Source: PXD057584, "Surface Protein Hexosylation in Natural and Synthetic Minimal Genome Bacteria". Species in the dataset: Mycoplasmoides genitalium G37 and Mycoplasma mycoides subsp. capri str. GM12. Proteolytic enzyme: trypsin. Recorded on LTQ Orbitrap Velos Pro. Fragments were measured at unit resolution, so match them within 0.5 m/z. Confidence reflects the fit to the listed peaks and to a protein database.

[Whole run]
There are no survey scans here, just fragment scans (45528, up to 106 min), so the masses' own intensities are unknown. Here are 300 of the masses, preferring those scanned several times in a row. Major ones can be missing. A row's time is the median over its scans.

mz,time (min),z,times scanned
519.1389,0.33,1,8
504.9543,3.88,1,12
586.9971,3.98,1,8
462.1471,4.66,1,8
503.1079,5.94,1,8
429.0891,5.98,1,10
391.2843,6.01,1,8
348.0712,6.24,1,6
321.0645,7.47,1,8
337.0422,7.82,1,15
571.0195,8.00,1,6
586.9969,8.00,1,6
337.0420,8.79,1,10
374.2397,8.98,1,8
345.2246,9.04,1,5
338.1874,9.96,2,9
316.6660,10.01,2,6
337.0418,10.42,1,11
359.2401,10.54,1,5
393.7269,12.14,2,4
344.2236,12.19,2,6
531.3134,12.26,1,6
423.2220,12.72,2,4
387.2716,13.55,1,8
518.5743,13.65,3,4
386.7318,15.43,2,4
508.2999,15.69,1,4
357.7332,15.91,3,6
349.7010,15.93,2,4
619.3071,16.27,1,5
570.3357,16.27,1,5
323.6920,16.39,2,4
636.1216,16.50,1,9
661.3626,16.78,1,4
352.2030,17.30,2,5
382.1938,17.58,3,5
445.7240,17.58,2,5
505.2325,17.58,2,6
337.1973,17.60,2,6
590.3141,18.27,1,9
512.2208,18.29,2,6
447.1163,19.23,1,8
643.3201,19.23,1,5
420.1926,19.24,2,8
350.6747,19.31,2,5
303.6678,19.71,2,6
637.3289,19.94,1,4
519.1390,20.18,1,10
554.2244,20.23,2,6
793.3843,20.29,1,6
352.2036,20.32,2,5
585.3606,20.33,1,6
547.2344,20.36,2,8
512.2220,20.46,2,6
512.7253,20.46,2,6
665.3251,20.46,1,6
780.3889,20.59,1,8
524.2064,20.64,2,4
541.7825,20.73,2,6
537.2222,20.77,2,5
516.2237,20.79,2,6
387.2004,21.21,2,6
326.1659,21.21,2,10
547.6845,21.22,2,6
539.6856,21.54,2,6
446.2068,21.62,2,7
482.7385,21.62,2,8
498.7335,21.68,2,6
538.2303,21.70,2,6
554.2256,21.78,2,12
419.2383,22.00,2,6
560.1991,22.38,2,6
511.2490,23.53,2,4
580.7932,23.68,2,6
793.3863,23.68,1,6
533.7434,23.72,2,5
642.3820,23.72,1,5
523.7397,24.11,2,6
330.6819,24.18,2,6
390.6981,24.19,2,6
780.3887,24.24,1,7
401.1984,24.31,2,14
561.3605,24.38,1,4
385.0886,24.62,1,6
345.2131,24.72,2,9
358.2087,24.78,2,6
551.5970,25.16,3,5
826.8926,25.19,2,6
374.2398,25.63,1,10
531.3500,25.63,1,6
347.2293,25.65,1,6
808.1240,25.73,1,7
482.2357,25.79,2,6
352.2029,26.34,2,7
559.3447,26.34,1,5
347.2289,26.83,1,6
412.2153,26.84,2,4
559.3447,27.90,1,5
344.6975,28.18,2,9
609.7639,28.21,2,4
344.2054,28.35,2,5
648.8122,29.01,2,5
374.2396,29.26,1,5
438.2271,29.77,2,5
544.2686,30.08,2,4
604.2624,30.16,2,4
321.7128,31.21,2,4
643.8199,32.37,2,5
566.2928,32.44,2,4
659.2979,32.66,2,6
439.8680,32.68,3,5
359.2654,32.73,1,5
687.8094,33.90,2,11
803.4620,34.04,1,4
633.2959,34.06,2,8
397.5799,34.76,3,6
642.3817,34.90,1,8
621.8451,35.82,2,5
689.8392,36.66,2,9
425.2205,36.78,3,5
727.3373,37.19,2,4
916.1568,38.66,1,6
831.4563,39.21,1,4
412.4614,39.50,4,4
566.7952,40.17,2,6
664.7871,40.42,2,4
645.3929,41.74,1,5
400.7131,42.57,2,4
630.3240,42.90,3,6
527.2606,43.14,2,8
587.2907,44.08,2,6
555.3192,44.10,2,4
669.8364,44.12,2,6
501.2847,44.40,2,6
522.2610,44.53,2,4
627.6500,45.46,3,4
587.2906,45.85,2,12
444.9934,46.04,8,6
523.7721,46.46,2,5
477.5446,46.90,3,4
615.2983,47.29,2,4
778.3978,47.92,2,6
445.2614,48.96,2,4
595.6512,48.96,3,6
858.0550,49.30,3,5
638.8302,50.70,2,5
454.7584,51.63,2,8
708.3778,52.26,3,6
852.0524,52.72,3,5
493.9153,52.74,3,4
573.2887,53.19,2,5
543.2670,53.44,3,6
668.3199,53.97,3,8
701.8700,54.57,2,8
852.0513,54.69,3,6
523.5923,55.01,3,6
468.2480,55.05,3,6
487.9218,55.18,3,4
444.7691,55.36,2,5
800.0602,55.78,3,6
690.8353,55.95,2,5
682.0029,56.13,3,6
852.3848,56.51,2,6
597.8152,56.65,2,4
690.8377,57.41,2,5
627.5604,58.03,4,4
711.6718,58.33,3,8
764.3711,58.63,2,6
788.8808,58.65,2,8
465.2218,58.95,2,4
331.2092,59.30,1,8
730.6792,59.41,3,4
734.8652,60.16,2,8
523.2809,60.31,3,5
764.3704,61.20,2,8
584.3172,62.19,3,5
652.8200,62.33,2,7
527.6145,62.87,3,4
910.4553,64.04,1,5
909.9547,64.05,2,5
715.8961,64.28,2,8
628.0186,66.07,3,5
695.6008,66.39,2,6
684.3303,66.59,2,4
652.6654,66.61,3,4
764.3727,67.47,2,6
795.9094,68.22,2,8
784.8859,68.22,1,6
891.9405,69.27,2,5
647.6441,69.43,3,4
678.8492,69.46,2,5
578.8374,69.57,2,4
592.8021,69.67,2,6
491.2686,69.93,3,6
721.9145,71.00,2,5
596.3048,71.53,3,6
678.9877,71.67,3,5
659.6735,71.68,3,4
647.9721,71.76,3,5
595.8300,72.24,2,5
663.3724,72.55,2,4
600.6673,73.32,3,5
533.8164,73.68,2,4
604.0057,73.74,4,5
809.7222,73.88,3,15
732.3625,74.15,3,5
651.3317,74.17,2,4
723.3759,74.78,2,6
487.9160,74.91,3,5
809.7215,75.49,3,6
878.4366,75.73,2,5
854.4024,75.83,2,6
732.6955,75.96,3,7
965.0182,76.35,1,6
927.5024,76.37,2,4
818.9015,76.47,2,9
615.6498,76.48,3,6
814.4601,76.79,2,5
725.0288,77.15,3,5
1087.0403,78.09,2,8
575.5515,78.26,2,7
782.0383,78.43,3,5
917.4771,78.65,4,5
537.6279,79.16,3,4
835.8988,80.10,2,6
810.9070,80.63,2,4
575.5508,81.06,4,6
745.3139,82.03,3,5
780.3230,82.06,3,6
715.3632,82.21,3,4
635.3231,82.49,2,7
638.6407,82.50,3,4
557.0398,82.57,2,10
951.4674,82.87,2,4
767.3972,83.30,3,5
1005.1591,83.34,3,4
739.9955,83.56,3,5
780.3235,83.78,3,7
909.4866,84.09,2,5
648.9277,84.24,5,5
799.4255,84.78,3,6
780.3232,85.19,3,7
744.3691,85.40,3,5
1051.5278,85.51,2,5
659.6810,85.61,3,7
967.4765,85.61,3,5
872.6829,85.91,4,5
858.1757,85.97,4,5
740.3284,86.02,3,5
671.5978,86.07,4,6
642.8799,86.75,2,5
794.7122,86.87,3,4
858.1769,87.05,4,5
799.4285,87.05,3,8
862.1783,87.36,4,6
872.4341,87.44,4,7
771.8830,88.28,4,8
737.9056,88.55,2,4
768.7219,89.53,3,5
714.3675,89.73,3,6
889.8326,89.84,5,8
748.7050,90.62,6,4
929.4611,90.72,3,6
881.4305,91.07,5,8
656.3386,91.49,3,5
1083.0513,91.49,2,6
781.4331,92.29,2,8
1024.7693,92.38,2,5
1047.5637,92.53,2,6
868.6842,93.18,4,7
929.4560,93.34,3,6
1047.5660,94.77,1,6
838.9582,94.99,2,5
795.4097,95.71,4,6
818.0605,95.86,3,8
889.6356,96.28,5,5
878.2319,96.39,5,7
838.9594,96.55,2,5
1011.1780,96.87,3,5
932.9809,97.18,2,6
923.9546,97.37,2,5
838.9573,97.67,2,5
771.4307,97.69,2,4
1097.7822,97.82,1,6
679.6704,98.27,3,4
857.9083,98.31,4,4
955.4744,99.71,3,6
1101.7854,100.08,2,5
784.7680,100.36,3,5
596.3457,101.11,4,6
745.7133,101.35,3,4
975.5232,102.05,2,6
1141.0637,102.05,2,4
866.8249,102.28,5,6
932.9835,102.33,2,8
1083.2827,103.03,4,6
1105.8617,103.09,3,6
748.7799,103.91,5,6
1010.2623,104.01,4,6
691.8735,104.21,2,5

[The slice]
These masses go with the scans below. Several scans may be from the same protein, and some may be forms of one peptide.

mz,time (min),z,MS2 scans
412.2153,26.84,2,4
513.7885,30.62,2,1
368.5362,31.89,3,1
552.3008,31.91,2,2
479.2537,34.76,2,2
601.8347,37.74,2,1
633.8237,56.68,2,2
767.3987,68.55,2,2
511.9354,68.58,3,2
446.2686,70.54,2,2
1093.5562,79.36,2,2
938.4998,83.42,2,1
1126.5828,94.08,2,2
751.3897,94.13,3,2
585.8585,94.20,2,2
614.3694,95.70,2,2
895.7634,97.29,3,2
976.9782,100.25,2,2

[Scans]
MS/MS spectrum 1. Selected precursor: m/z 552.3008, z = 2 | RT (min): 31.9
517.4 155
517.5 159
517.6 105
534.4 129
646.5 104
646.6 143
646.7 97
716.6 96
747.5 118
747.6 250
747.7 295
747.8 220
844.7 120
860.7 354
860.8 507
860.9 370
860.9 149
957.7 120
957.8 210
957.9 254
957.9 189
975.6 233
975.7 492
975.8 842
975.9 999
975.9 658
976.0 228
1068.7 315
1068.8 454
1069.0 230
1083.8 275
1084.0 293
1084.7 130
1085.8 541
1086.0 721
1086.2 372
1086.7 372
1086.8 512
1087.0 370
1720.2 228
Fragment assignments:
517.5	y4+
646.6	y5+
747.7	y6+
860.8	y7+
975.9	y8+
716.6	b6+
844.7	b7+
957.9	b8+
Possible sequences:
1. KDLTEEQIK 0.90

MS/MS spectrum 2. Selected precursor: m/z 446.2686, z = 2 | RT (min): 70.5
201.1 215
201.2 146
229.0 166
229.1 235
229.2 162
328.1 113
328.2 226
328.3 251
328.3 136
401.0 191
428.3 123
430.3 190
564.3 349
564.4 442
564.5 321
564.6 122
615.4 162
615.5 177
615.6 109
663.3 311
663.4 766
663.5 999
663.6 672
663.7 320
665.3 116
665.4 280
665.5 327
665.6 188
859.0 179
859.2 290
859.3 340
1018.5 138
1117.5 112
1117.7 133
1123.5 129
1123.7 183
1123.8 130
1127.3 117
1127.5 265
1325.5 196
Fragment assignments: none
Possible sequences: no peptide assigned

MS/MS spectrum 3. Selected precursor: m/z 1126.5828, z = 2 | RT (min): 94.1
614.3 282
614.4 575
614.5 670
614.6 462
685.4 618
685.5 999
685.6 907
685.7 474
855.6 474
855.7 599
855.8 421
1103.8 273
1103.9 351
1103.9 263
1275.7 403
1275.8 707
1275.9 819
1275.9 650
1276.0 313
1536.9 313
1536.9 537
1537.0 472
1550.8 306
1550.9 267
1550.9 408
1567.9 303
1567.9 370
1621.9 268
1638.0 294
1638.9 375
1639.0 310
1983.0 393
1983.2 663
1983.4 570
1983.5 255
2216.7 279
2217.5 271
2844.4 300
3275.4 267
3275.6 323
Fragment assignments:
614.5	y6+
685.5	y7+
855.7	y9+
1103.9	y11+
1275.9	y13+
1536.9	y15+
1638.0	y16+
1983.2	y20+
1567.9	b16+
1638.9	b17+
1550.9	b16-NH3+
1621.9	b17-NH3+
Possible sequences:
1. GVISSGNTNFGDTFGIAGPIISK 0.90

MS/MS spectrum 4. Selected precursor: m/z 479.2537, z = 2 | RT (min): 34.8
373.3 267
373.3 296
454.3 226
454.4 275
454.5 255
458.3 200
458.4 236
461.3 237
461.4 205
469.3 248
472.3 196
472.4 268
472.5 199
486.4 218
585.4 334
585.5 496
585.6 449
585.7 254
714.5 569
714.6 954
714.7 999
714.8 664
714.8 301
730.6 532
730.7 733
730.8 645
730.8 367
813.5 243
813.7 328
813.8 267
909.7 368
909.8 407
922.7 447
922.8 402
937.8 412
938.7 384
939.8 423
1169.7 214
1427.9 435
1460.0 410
Fragment assignments:
472.4	y4+
585.5	y5+
714.7	y6+
813.7	y7+
373.3	b4+
486.4	b5+
454.4	y4-H2O+
458.4	a5+
Possible sequences:
1. SGVEIPNNK 0.90

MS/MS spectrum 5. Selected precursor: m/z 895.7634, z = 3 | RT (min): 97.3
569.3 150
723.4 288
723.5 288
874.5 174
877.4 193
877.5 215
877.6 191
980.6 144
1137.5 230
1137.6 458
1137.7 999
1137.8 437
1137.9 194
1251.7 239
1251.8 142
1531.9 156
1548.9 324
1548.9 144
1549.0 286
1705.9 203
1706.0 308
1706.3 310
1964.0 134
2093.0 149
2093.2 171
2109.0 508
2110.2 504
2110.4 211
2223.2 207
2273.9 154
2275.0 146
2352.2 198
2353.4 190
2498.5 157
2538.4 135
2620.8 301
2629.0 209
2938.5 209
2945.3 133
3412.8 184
Fragment assignments:
877.5	y6+
1137.7	y8+
569.3	y8++
1251.7	y9+
1706.0	y13+
2110.4	y16+
2223.2	y17+
2352.2	y18+
723.4	b6+
980.6	b8+
1548.9	b13+
2093.2	y16-NH3+
1531.9	b13-NH3+
2353.4	y18+ isotope
Possible sequences:
1. LGYEIFKEPVEENPYFEQYYK 0.90

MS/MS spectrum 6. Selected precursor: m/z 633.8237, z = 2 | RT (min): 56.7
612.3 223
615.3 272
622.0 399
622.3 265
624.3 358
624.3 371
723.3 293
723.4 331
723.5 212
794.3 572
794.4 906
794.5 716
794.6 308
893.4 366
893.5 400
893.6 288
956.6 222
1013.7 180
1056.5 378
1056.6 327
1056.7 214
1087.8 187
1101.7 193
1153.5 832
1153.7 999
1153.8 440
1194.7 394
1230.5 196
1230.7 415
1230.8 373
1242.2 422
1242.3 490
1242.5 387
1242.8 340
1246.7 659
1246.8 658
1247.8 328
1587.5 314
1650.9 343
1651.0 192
Fragment assignments:
624.3	y5+
723.4	y6+
794.4	y7+
893.5	y8+
1056.5	y9+
1153.7	y10+
Possible sequences:
1. LPYVAVC[+57.0215]DTTK 0.99

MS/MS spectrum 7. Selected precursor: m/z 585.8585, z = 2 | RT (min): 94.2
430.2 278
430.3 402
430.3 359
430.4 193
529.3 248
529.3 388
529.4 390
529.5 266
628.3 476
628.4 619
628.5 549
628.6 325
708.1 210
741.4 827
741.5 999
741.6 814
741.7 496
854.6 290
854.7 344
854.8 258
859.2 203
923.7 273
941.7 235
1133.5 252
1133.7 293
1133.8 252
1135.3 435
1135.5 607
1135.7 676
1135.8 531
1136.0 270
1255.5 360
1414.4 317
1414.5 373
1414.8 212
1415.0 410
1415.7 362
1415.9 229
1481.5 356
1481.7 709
Fragment assignments:
430.4	y4+
529.4	y5+
628.4	y6+
741.6	y7+
854.7	y8+
941.7	y9+
430.2	b4+
923.7	y9-H2O+
Possible sequences:
1. DNSLLVVGLLK 0.99

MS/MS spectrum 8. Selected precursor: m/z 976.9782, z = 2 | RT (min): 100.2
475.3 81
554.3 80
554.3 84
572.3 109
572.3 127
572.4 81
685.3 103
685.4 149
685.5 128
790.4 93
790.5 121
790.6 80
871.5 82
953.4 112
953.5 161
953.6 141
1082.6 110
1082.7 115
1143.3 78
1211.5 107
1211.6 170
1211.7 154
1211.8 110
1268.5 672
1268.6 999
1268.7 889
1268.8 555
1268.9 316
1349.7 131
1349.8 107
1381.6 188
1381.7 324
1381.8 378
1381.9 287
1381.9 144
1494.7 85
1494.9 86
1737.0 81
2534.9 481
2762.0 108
Fragment assignments:
475.3	y4+
790.5	y6+
953.5	y7+
1082.7	y8+
1211.6	y9+
1268.6	y10+
1381.8	y11+
1494.9	y12+
1737.0	y14+
572.3	b5+
685.4	b6+
871.5	b8+
1349.7	b11+
554.3	b5-H2O+
Possible sequences:
1. SEELLIGEEYWETLNK 0.99

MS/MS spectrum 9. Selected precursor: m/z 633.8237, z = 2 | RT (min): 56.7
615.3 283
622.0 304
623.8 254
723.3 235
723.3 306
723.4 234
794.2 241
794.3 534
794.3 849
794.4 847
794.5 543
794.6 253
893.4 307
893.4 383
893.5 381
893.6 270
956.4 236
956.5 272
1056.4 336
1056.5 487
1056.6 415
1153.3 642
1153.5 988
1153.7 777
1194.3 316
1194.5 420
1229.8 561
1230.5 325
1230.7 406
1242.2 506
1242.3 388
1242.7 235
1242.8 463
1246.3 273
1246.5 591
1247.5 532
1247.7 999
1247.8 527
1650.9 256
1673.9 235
Same precursor as scan 6 and at about the same time. Shared peaks include that scan's y6+, y7+, y8+, y9+ and y10+.
Fragment assignments:
723.3	y6+
794.3	y7+
893.4	y8+
1056.5	y9+
1153.5	y10+
615.3	a6+
Possible sequences:
1. LPYVAVC[+57.0215]DTTK 0.90

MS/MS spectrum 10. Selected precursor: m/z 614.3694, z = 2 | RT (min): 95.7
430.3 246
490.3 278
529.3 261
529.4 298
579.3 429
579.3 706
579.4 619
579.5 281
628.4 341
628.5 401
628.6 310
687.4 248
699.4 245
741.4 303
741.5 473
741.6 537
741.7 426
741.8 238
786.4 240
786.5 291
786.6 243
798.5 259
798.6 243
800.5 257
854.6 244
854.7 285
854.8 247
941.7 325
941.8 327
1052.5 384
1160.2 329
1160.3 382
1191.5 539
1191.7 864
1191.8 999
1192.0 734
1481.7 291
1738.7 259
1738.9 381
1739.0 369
Fragment assignments:
430.3	y4+
529.4	y5+
628.5	y6+
741.6	y7+
854.7	y8+
941.8	y9+
699.4	b6+
798.5	b7+
Possible sequences:
1. [+57.0215]-DNSLLVVGLLK 0.20
2. D[+57.0215]NSLLVVGLLK 0.15
The doubt is over which residue is modified.

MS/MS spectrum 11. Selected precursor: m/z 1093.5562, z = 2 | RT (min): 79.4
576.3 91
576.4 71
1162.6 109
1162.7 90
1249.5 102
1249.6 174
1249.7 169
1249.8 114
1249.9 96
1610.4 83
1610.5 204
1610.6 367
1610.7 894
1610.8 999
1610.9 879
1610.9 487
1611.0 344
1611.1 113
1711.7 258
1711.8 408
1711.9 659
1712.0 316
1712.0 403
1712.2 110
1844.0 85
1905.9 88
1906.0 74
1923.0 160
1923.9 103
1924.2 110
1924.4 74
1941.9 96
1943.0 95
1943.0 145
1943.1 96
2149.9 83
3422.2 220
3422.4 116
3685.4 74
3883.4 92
Fragment assignments:
1162.6	y12+
1249.6	y13+
1610.8	y16+
1711.9	y17+
576.3	b5+
1844.0	b18+
1943.0	b19+
1905.9	y19-H2O+
Possible sequences:
1. YVLVTPTYSGGGEYVEGAVPK 0.90

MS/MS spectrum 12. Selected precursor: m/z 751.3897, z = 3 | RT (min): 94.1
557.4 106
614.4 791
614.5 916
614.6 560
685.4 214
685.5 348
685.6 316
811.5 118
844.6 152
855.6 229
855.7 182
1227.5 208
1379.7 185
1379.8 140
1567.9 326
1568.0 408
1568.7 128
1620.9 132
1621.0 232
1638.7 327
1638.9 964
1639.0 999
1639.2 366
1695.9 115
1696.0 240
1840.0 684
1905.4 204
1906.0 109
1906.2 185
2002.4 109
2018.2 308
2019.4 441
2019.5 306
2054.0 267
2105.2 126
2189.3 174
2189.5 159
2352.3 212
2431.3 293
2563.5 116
The same neutral mass as scan 3, at another charge and at about the same time. The peaks in common include scan 3's b16+, b17+, y6+, y7+ and y9+.
Fragment assignments:
557.4	y5+
614.5	y6+
685.5	y7+
855.6	y9+
1568.0	b16+
1639.0	b17+
1696.0	b18+
1906.0	b20+
2019.4	b21+
1379.7	b14-H2O+
1620.9	b17-H2O+ or y16-NH3+
Possible sequences:
1. GVISSGNTNFGDTFGIAGPIISK 0.90

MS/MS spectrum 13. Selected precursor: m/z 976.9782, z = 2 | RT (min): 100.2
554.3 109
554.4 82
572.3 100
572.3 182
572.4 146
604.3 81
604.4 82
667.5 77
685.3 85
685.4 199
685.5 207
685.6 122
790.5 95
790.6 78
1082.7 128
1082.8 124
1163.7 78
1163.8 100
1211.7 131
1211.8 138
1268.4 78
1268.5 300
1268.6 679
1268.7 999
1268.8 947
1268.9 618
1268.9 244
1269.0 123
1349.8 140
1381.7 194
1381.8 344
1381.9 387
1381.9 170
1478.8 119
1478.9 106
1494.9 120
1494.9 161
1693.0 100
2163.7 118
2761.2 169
The same precursor as scan 8 and at about the same time. The peaks in common include that scan's b6+, b11+, y6+, y8+, y9+, y10+, y11+ and y12+.
Fragment assignments:
604.4	y5+
790.5	y6+
1082.7	y8+
1211.8	y9+
1268.7	y10+
1381.9	y11+
1494.9	y12+
572.3	b5+
685.5	b6+
1163.8	b10+
1349.8	b11+
1478.8	b12+
1693.0	b14+
554.3	b5-H2O+
667.5	b6-H2O+
Possible sequences:
1. SEELLIGEEYWETLNK 0.99

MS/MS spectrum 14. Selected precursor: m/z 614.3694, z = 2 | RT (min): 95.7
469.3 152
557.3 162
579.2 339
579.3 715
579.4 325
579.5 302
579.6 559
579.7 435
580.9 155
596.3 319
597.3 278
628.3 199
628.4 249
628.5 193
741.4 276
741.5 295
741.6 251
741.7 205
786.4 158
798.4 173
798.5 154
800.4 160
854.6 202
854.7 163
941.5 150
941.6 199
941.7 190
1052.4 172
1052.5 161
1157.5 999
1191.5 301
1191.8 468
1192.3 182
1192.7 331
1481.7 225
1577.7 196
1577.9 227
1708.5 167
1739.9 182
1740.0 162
Fragment assignments:
628.4	y6+
741.5	y7+
854.6	y8+
941.6	y9+
798.4	b7+
469.3	b4-H2O+
Possible sequences:
1. [+57.0215]-DNSLLVVGLLK 0.20
2. D[+57.0215]NSLLVVGLLK 0.15
The doubt is over which residue is modified.

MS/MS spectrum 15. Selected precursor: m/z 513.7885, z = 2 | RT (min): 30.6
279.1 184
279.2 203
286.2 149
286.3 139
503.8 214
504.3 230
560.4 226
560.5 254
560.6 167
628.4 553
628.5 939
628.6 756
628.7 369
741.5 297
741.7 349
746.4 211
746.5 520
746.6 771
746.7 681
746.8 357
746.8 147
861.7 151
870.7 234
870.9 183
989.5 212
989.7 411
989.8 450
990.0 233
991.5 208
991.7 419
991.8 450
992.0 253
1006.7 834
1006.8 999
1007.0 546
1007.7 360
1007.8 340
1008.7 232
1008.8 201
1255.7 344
Fragment assignments:
628.5	y5+
741.7	y6+
870.7	y7+
286.2	b3+
Possible sequences:
1. GVEIPNNKR 0.60

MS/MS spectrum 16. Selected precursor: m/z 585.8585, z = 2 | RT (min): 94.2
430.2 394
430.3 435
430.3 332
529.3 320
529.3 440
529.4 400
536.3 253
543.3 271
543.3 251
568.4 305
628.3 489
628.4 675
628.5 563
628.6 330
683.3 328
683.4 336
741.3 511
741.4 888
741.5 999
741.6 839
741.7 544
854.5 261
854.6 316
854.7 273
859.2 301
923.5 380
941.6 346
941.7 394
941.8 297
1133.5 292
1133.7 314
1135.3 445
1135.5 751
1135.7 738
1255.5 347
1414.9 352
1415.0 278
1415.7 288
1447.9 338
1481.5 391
Same precursor as scan 7 and at about the same time. Shared peaks include scan 7's b4+, y5+, y6+, y7+, y8+ and y9+.
Fragment assignments:
529.3	y5+
628.4	y6+
741.5	y7+
854.6	y8+
941.7	y9+
430.2	b4+
543.3	b5+
Possible sequences:
1. DNSLLVVGLLK 0.99

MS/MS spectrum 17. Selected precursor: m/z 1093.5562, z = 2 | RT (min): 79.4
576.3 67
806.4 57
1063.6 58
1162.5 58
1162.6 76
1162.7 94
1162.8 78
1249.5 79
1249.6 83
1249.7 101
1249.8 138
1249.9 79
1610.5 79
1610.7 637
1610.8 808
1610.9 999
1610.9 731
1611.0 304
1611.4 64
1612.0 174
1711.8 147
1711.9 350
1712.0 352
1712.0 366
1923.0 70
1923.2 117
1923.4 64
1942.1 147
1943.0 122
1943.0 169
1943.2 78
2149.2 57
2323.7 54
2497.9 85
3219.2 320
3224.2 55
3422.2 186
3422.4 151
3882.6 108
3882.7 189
The same precursor as scan 11 and at about the same time. Recurring here: that scan's b5+, y12+, y13+, y16+ and y17+.
Fragment assignments:
1162.7	y12+
1249.8	y13+
1610.9	y16+
1712.0	y17+
576.3	b5+
1063.6	b10-H2O+
Possible sequences:
1. YVLVTPTYSGGGEYVEGAVPK 0.90

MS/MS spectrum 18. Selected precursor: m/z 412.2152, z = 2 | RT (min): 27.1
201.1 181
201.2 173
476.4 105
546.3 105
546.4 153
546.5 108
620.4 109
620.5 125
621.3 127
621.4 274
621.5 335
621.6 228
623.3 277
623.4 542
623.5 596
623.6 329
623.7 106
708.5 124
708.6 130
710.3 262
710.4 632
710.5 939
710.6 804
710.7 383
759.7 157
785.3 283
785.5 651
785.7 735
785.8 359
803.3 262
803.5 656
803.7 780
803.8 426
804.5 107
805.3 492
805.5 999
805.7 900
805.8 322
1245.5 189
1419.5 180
Fragment assignments:
476.4	y4+
623.5	y5+
710.5	y6+
201.1	b2+
Possible sequences:
1. ISM[+15.9949]EISK 0.55

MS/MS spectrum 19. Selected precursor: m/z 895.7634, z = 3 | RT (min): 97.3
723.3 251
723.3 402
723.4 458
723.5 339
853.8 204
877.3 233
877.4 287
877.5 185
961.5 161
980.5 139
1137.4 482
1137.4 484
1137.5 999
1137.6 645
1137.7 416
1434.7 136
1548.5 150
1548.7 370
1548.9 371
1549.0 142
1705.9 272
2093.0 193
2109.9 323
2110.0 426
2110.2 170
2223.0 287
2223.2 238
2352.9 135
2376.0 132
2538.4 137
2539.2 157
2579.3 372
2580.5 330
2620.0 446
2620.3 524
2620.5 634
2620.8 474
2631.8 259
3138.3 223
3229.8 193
Same precursor as scan 5 and at about the same time. The peaks in common include scan 5's b6+, b8+, b13+, y6+, y8+, y13+, y16+ and y17+.
Fragment assignments:
877.4	y6+
1137.5	y8+
1705.9	y13+
853.8	y13++
2110.0	y16+
2223.0	y17+
723.4	b6+
980.5	b8+
1434.7	b12+
1548.9	b13+
2376.0	b19+
2093.0	y16-NH3+
Possible sequences:
1. LGYEIFKEPVEENPYFEQYYK 0.90

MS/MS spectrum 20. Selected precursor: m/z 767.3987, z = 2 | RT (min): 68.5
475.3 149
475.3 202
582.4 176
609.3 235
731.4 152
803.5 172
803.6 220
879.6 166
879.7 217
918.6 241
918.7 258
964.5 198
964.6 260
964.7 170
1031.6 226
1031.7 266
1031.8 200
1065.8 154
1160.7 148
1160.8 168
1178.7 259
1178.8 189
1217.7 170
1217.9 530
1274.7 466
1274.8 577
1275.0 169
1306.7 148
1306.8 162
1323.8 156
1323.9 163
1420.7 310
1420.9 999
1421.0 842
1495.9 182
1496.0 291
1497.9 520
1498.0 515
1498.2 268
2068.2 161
Fragment assignments:
475.3	y4+
803.6	y7+
918.7	y8+
1031.7	y9+
1160.8	y10+
1323.9	y11+
1420.9	y12+
731.4	b6+
1306.8	y11-NH3+
1217.7	a11+
Possible sequences:
1. IPYELDQSISVNR 0.90

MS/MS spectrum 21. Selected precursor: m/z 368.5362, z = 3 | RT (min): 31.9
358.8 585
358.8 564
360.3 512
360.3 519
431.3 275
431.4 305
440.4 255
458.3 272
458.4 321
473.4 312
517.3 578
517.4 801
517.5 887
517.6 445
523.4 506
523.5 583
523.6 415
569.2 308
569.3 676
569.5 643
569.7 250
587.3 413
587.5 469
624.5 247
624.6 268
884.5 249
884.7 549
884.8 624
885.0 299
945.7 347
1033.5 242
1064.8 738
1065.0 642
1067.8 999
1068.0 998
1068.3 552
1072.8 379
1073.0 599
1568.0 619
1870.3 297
Fragment assignments:
517.5	y4+
458.4	b4+
587.5	b5+
358.8	b6++
440.4	b4-H2O+
Possible sequences:
1. KDLTEEQIK 0.55

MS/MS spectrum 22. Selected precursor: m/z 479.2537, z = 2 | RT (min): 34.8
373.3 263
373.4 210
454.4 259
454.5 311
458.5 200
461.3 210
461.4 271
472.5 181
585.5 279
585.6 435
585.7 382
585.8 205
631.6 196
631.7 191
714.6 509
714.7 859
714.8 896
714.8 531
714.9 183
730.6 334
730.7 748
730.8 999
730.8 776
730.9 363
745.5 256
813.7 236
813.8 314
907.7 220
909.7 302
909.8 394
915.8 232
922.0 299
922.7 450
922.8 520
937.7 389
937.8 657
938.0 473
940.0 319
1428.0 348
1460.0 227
Same precursor as scan 4 and at about the same time. Shared peaks include scan 4's b4+, y4+, y5+, y6+ and y7+.
Fragment assignments:
472.5	y4+
585.6	y5+
714.8	y6+
813.8	y7+
373.3	b4+
458.5	a5+
Possible sequences:
1. SGVEIPNNK 0.80

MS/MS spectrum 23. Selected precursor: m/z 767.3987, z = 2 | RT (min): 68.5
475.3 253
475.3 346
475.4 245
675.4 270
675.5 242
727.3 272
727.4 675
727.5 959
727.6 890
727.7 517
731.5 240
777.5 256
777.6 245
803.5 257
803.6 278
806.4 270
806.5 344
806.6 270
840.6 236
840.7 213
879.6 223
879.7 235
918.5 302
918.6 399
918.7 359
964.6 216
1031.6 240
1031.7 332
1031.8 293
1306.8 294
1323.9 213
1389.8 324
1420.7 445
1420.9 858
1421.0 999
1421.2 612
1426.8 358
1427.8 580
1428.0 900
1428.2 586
Same precursor as scan 20 and at about the same time. Recurring here: that scan's b6+, y4+, y7+, y8+, y9+, y11+ and y12+.
Fragment assignments:
475.3	y4+
675.4	y6+
803.6	y7+
918.6	y8+
1031.7	y9+
1323.9	y11+
1421.0	y12+
731.5	b6+
1306.8	y11-NH3+
Possible sequences:
1. IPYELDQSISVNR 0.90

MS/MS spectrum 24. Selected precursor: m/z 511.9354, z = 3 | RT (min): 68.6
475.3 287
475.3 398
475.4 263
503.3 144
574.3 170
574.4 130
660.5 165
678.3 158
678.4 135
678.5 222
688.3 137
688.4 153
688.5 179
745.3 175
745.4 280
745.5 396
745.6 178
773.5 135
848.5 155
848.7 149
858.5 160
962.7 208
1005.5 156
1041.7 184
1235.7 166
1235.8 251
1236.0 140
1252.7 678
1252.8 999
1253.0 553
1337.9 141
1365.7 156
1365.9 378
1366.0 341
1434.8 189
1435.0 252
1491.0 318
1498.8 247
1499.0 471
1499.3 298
Fragment assignments:
475.3	y4+
503.3	b4+
1041.7	b9-H2O+
Possible sequences:
1. IPYELDQSISVNR 0.60

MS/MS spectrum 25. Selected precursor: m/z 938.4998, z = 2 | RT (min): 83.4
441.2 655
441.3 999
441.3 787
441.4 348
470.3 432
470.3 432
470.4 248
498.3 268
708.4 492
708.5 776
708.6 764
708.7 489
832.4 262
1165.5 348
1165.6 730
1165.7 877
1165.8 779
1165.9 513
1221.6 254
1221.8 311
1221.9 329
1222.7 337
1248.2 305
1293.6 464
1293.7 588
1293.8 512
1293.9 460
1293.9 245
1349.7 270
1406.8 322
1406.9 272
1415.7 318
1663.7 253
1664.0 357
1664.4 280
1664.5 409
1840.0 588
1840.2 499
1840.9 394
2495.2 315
Fragment assignments: none
Possible sequences: unidentified

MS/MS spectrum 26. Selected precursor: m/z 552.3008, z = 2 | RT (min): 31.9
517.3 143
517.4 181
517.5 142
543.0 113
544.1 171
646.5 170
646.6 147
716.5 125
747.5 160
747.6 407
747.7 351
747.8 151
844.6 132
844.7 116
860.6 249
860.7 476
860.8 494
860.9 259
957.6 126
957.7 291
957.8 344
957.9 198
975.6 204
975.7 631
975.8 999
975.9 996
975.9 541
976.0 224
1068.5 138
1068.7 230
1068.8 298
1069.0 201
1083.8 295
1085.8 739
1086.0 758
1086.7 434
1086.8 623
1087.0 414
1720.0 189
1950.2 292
Same precursor as scan 1 and at about the same time. Shared peaks include that scan's b6+, b7+, b8+, y4+, y5+, y6+, y7+ and y8+.
Fragment assignments:
517.4	y4+
646.5	y5+
747.6	y6+
860.8	y7+
975.8	y8+
716.5	b6+
844.6	b7+
957.8	b8+
Possible sequences:
1. KDLTEEQIK 0.90

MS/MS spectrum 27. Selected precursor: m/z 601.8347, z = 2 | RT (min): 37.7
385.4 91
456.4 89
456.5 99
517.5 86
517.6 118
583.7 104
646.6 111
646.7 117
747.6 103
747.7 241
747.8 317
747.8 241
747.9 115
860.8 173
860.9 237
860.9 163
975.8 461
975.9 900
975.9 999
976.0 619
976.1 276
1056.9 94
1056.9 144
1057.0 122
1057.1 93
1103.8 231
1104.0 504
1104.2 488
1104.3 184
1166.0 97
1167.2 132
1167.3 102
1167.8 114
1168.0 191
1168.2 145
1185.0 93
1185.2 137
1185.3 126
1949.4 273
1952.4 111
Relative to scan 1, the neutral mass is about 99.07 Da heavier. Shared peaks include that scan's y4+, y5+, y6+, y7+ and y8+. Shifted by that mass: that scan's b8+ to 1056.9 (b9+ here).
Fragment assignments:
517.6	y4+
646.7	y5+
747.8	y6+
860.9	y7+
975.9	y8+
1104.0	y9+
456.5	b4+
1056.9	b9+
Possible sequences:
1. VKDLTEEQIK 0.90

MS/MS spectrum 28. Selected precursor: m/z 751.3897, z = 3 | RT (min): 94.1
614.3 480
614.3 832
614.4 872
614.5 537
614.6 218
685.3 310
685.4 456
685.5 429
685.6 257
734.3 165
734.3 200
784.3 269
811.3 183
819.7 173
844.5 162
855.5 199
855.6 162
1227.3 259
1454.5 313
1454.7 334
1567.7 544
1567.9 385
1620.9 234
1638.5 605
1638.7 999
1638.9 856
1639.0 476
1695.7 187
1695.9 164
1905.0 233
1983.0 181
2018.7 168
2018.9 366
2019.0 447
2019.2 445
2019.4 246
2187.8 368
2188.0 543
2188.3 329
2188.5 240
The same precursor as scan 12 and at about the same time. The peaks in common include scan 12's b16+, b17+, b18+, b21+, y6+, y7+ and y9+.
Fragment assignments:
614.4	y6+
685.4	y7+
855.5	y9+
819.7	y16++
1983.0	y20+
1454.7	b15+
1567.7	b16+
784.3	b16++
1638.7	b17+
1695.7	b18+
2019.0	b21+
1620.9	y16-NH3+ or b17-H2O+
Possible sequences:
1. GVISSGNTNFGDTFGIAGPIISK 0.90

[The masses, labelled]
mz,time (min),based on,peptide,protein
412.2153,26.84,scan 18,ISM[+15.9949]EISK (uncertain),"rpsM, if the peptide is right"
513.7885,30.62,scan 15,GVEIPNNKR (uncertain),"rpsM, if the peptide is right"
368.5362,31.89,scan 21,KDLTEEQIK (uncertain),"rpsM, if the peptide is right"
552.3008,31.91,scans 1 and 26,KDLTEEQIK,rpsM
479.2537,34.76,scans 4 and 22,SGVEIPNNK,rpsM
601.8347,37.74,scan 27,VKDLTEEQIK,rpsM
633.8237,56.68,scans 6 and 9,LPYVAVC[+57.0215]DTTK,Hypoxanthine phosphoribosyltransferase (A0AAE2JTG0)
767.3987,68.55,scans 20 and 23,IPYELDQSISVNR,nrdI
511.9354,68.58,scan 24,IPYELDQSISVNR (uncertain),"nrdI, if the peptide is right"
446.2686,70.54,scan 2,unlabelled,-
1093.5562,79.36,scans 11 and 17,YVLVTPTYSGGGEYVEGAVPK,nrdI
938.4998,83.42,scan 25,unlabelled,-
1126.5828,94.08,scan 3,GVISSGNTNFGDTFGIAGPIISK,nrdI
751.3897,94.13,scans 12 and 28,GVISSGNTNFGDTFGIAGPIISK,nrdI
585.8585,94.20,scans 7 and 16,DNSLLVVGLLK,Hypoxanthine phosphoribosyltransferase (A0AAE2JTG0)
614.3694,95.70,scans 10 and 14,[+57.0215]-DNSLLVVGLLK (only a guess),"Hypoxanthine phosphoribosyltransferase (A0AAE2JTG0), if the peptide is right"
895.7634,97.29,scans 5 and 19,LGYEIFKEPVEENPYFEQYYK,Shikimate kinase family protein (A0AAE2EHU1)
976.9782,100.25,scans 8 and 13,SEELLIGEEYWETLNK,Shikimate kinase family protein (A0AAE2EHU1)

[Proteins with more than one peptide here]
- Scans 1, 4, 26 and 27: 3 peptides of Small ribosomal subunit protein uS13 (rpsM, Q6MSP7, Mycoplasma mycoides). These scans cover residues 5-13 and 45-54 of its 121 residues. Scans 15, 18, 21 and 22 may belong here too.
- Scans 3, 11, 12, 17, 20, 23 and 28: 3 peptides of Protein NrdI (nrdI, Q6MSC4, Mycoplasma mycoides). These scans cover residues 46-58, 60-80 and 97-119 of its 157 residues. Scan 24 may belong here too.
- Scans 5, 8, 13 and 19: 2 peptides of Shikimate kinase family protein (TS59_0426, A0AAE2EHU1, Mycoplasma mycoides). These scans cover residues 24-44 and 148-163 of its 205 residues.
- Scans 6, 7, 9 and 16: 2 peptides of Hypoxanthine phosphoribosyltransferase (TS59_0290, A0AAE2JTG0, Mycoplasma mycoides). These scans cover residues 40-50 and 174-184 of its 190 residues. Scans 10 and 14 may belong here too.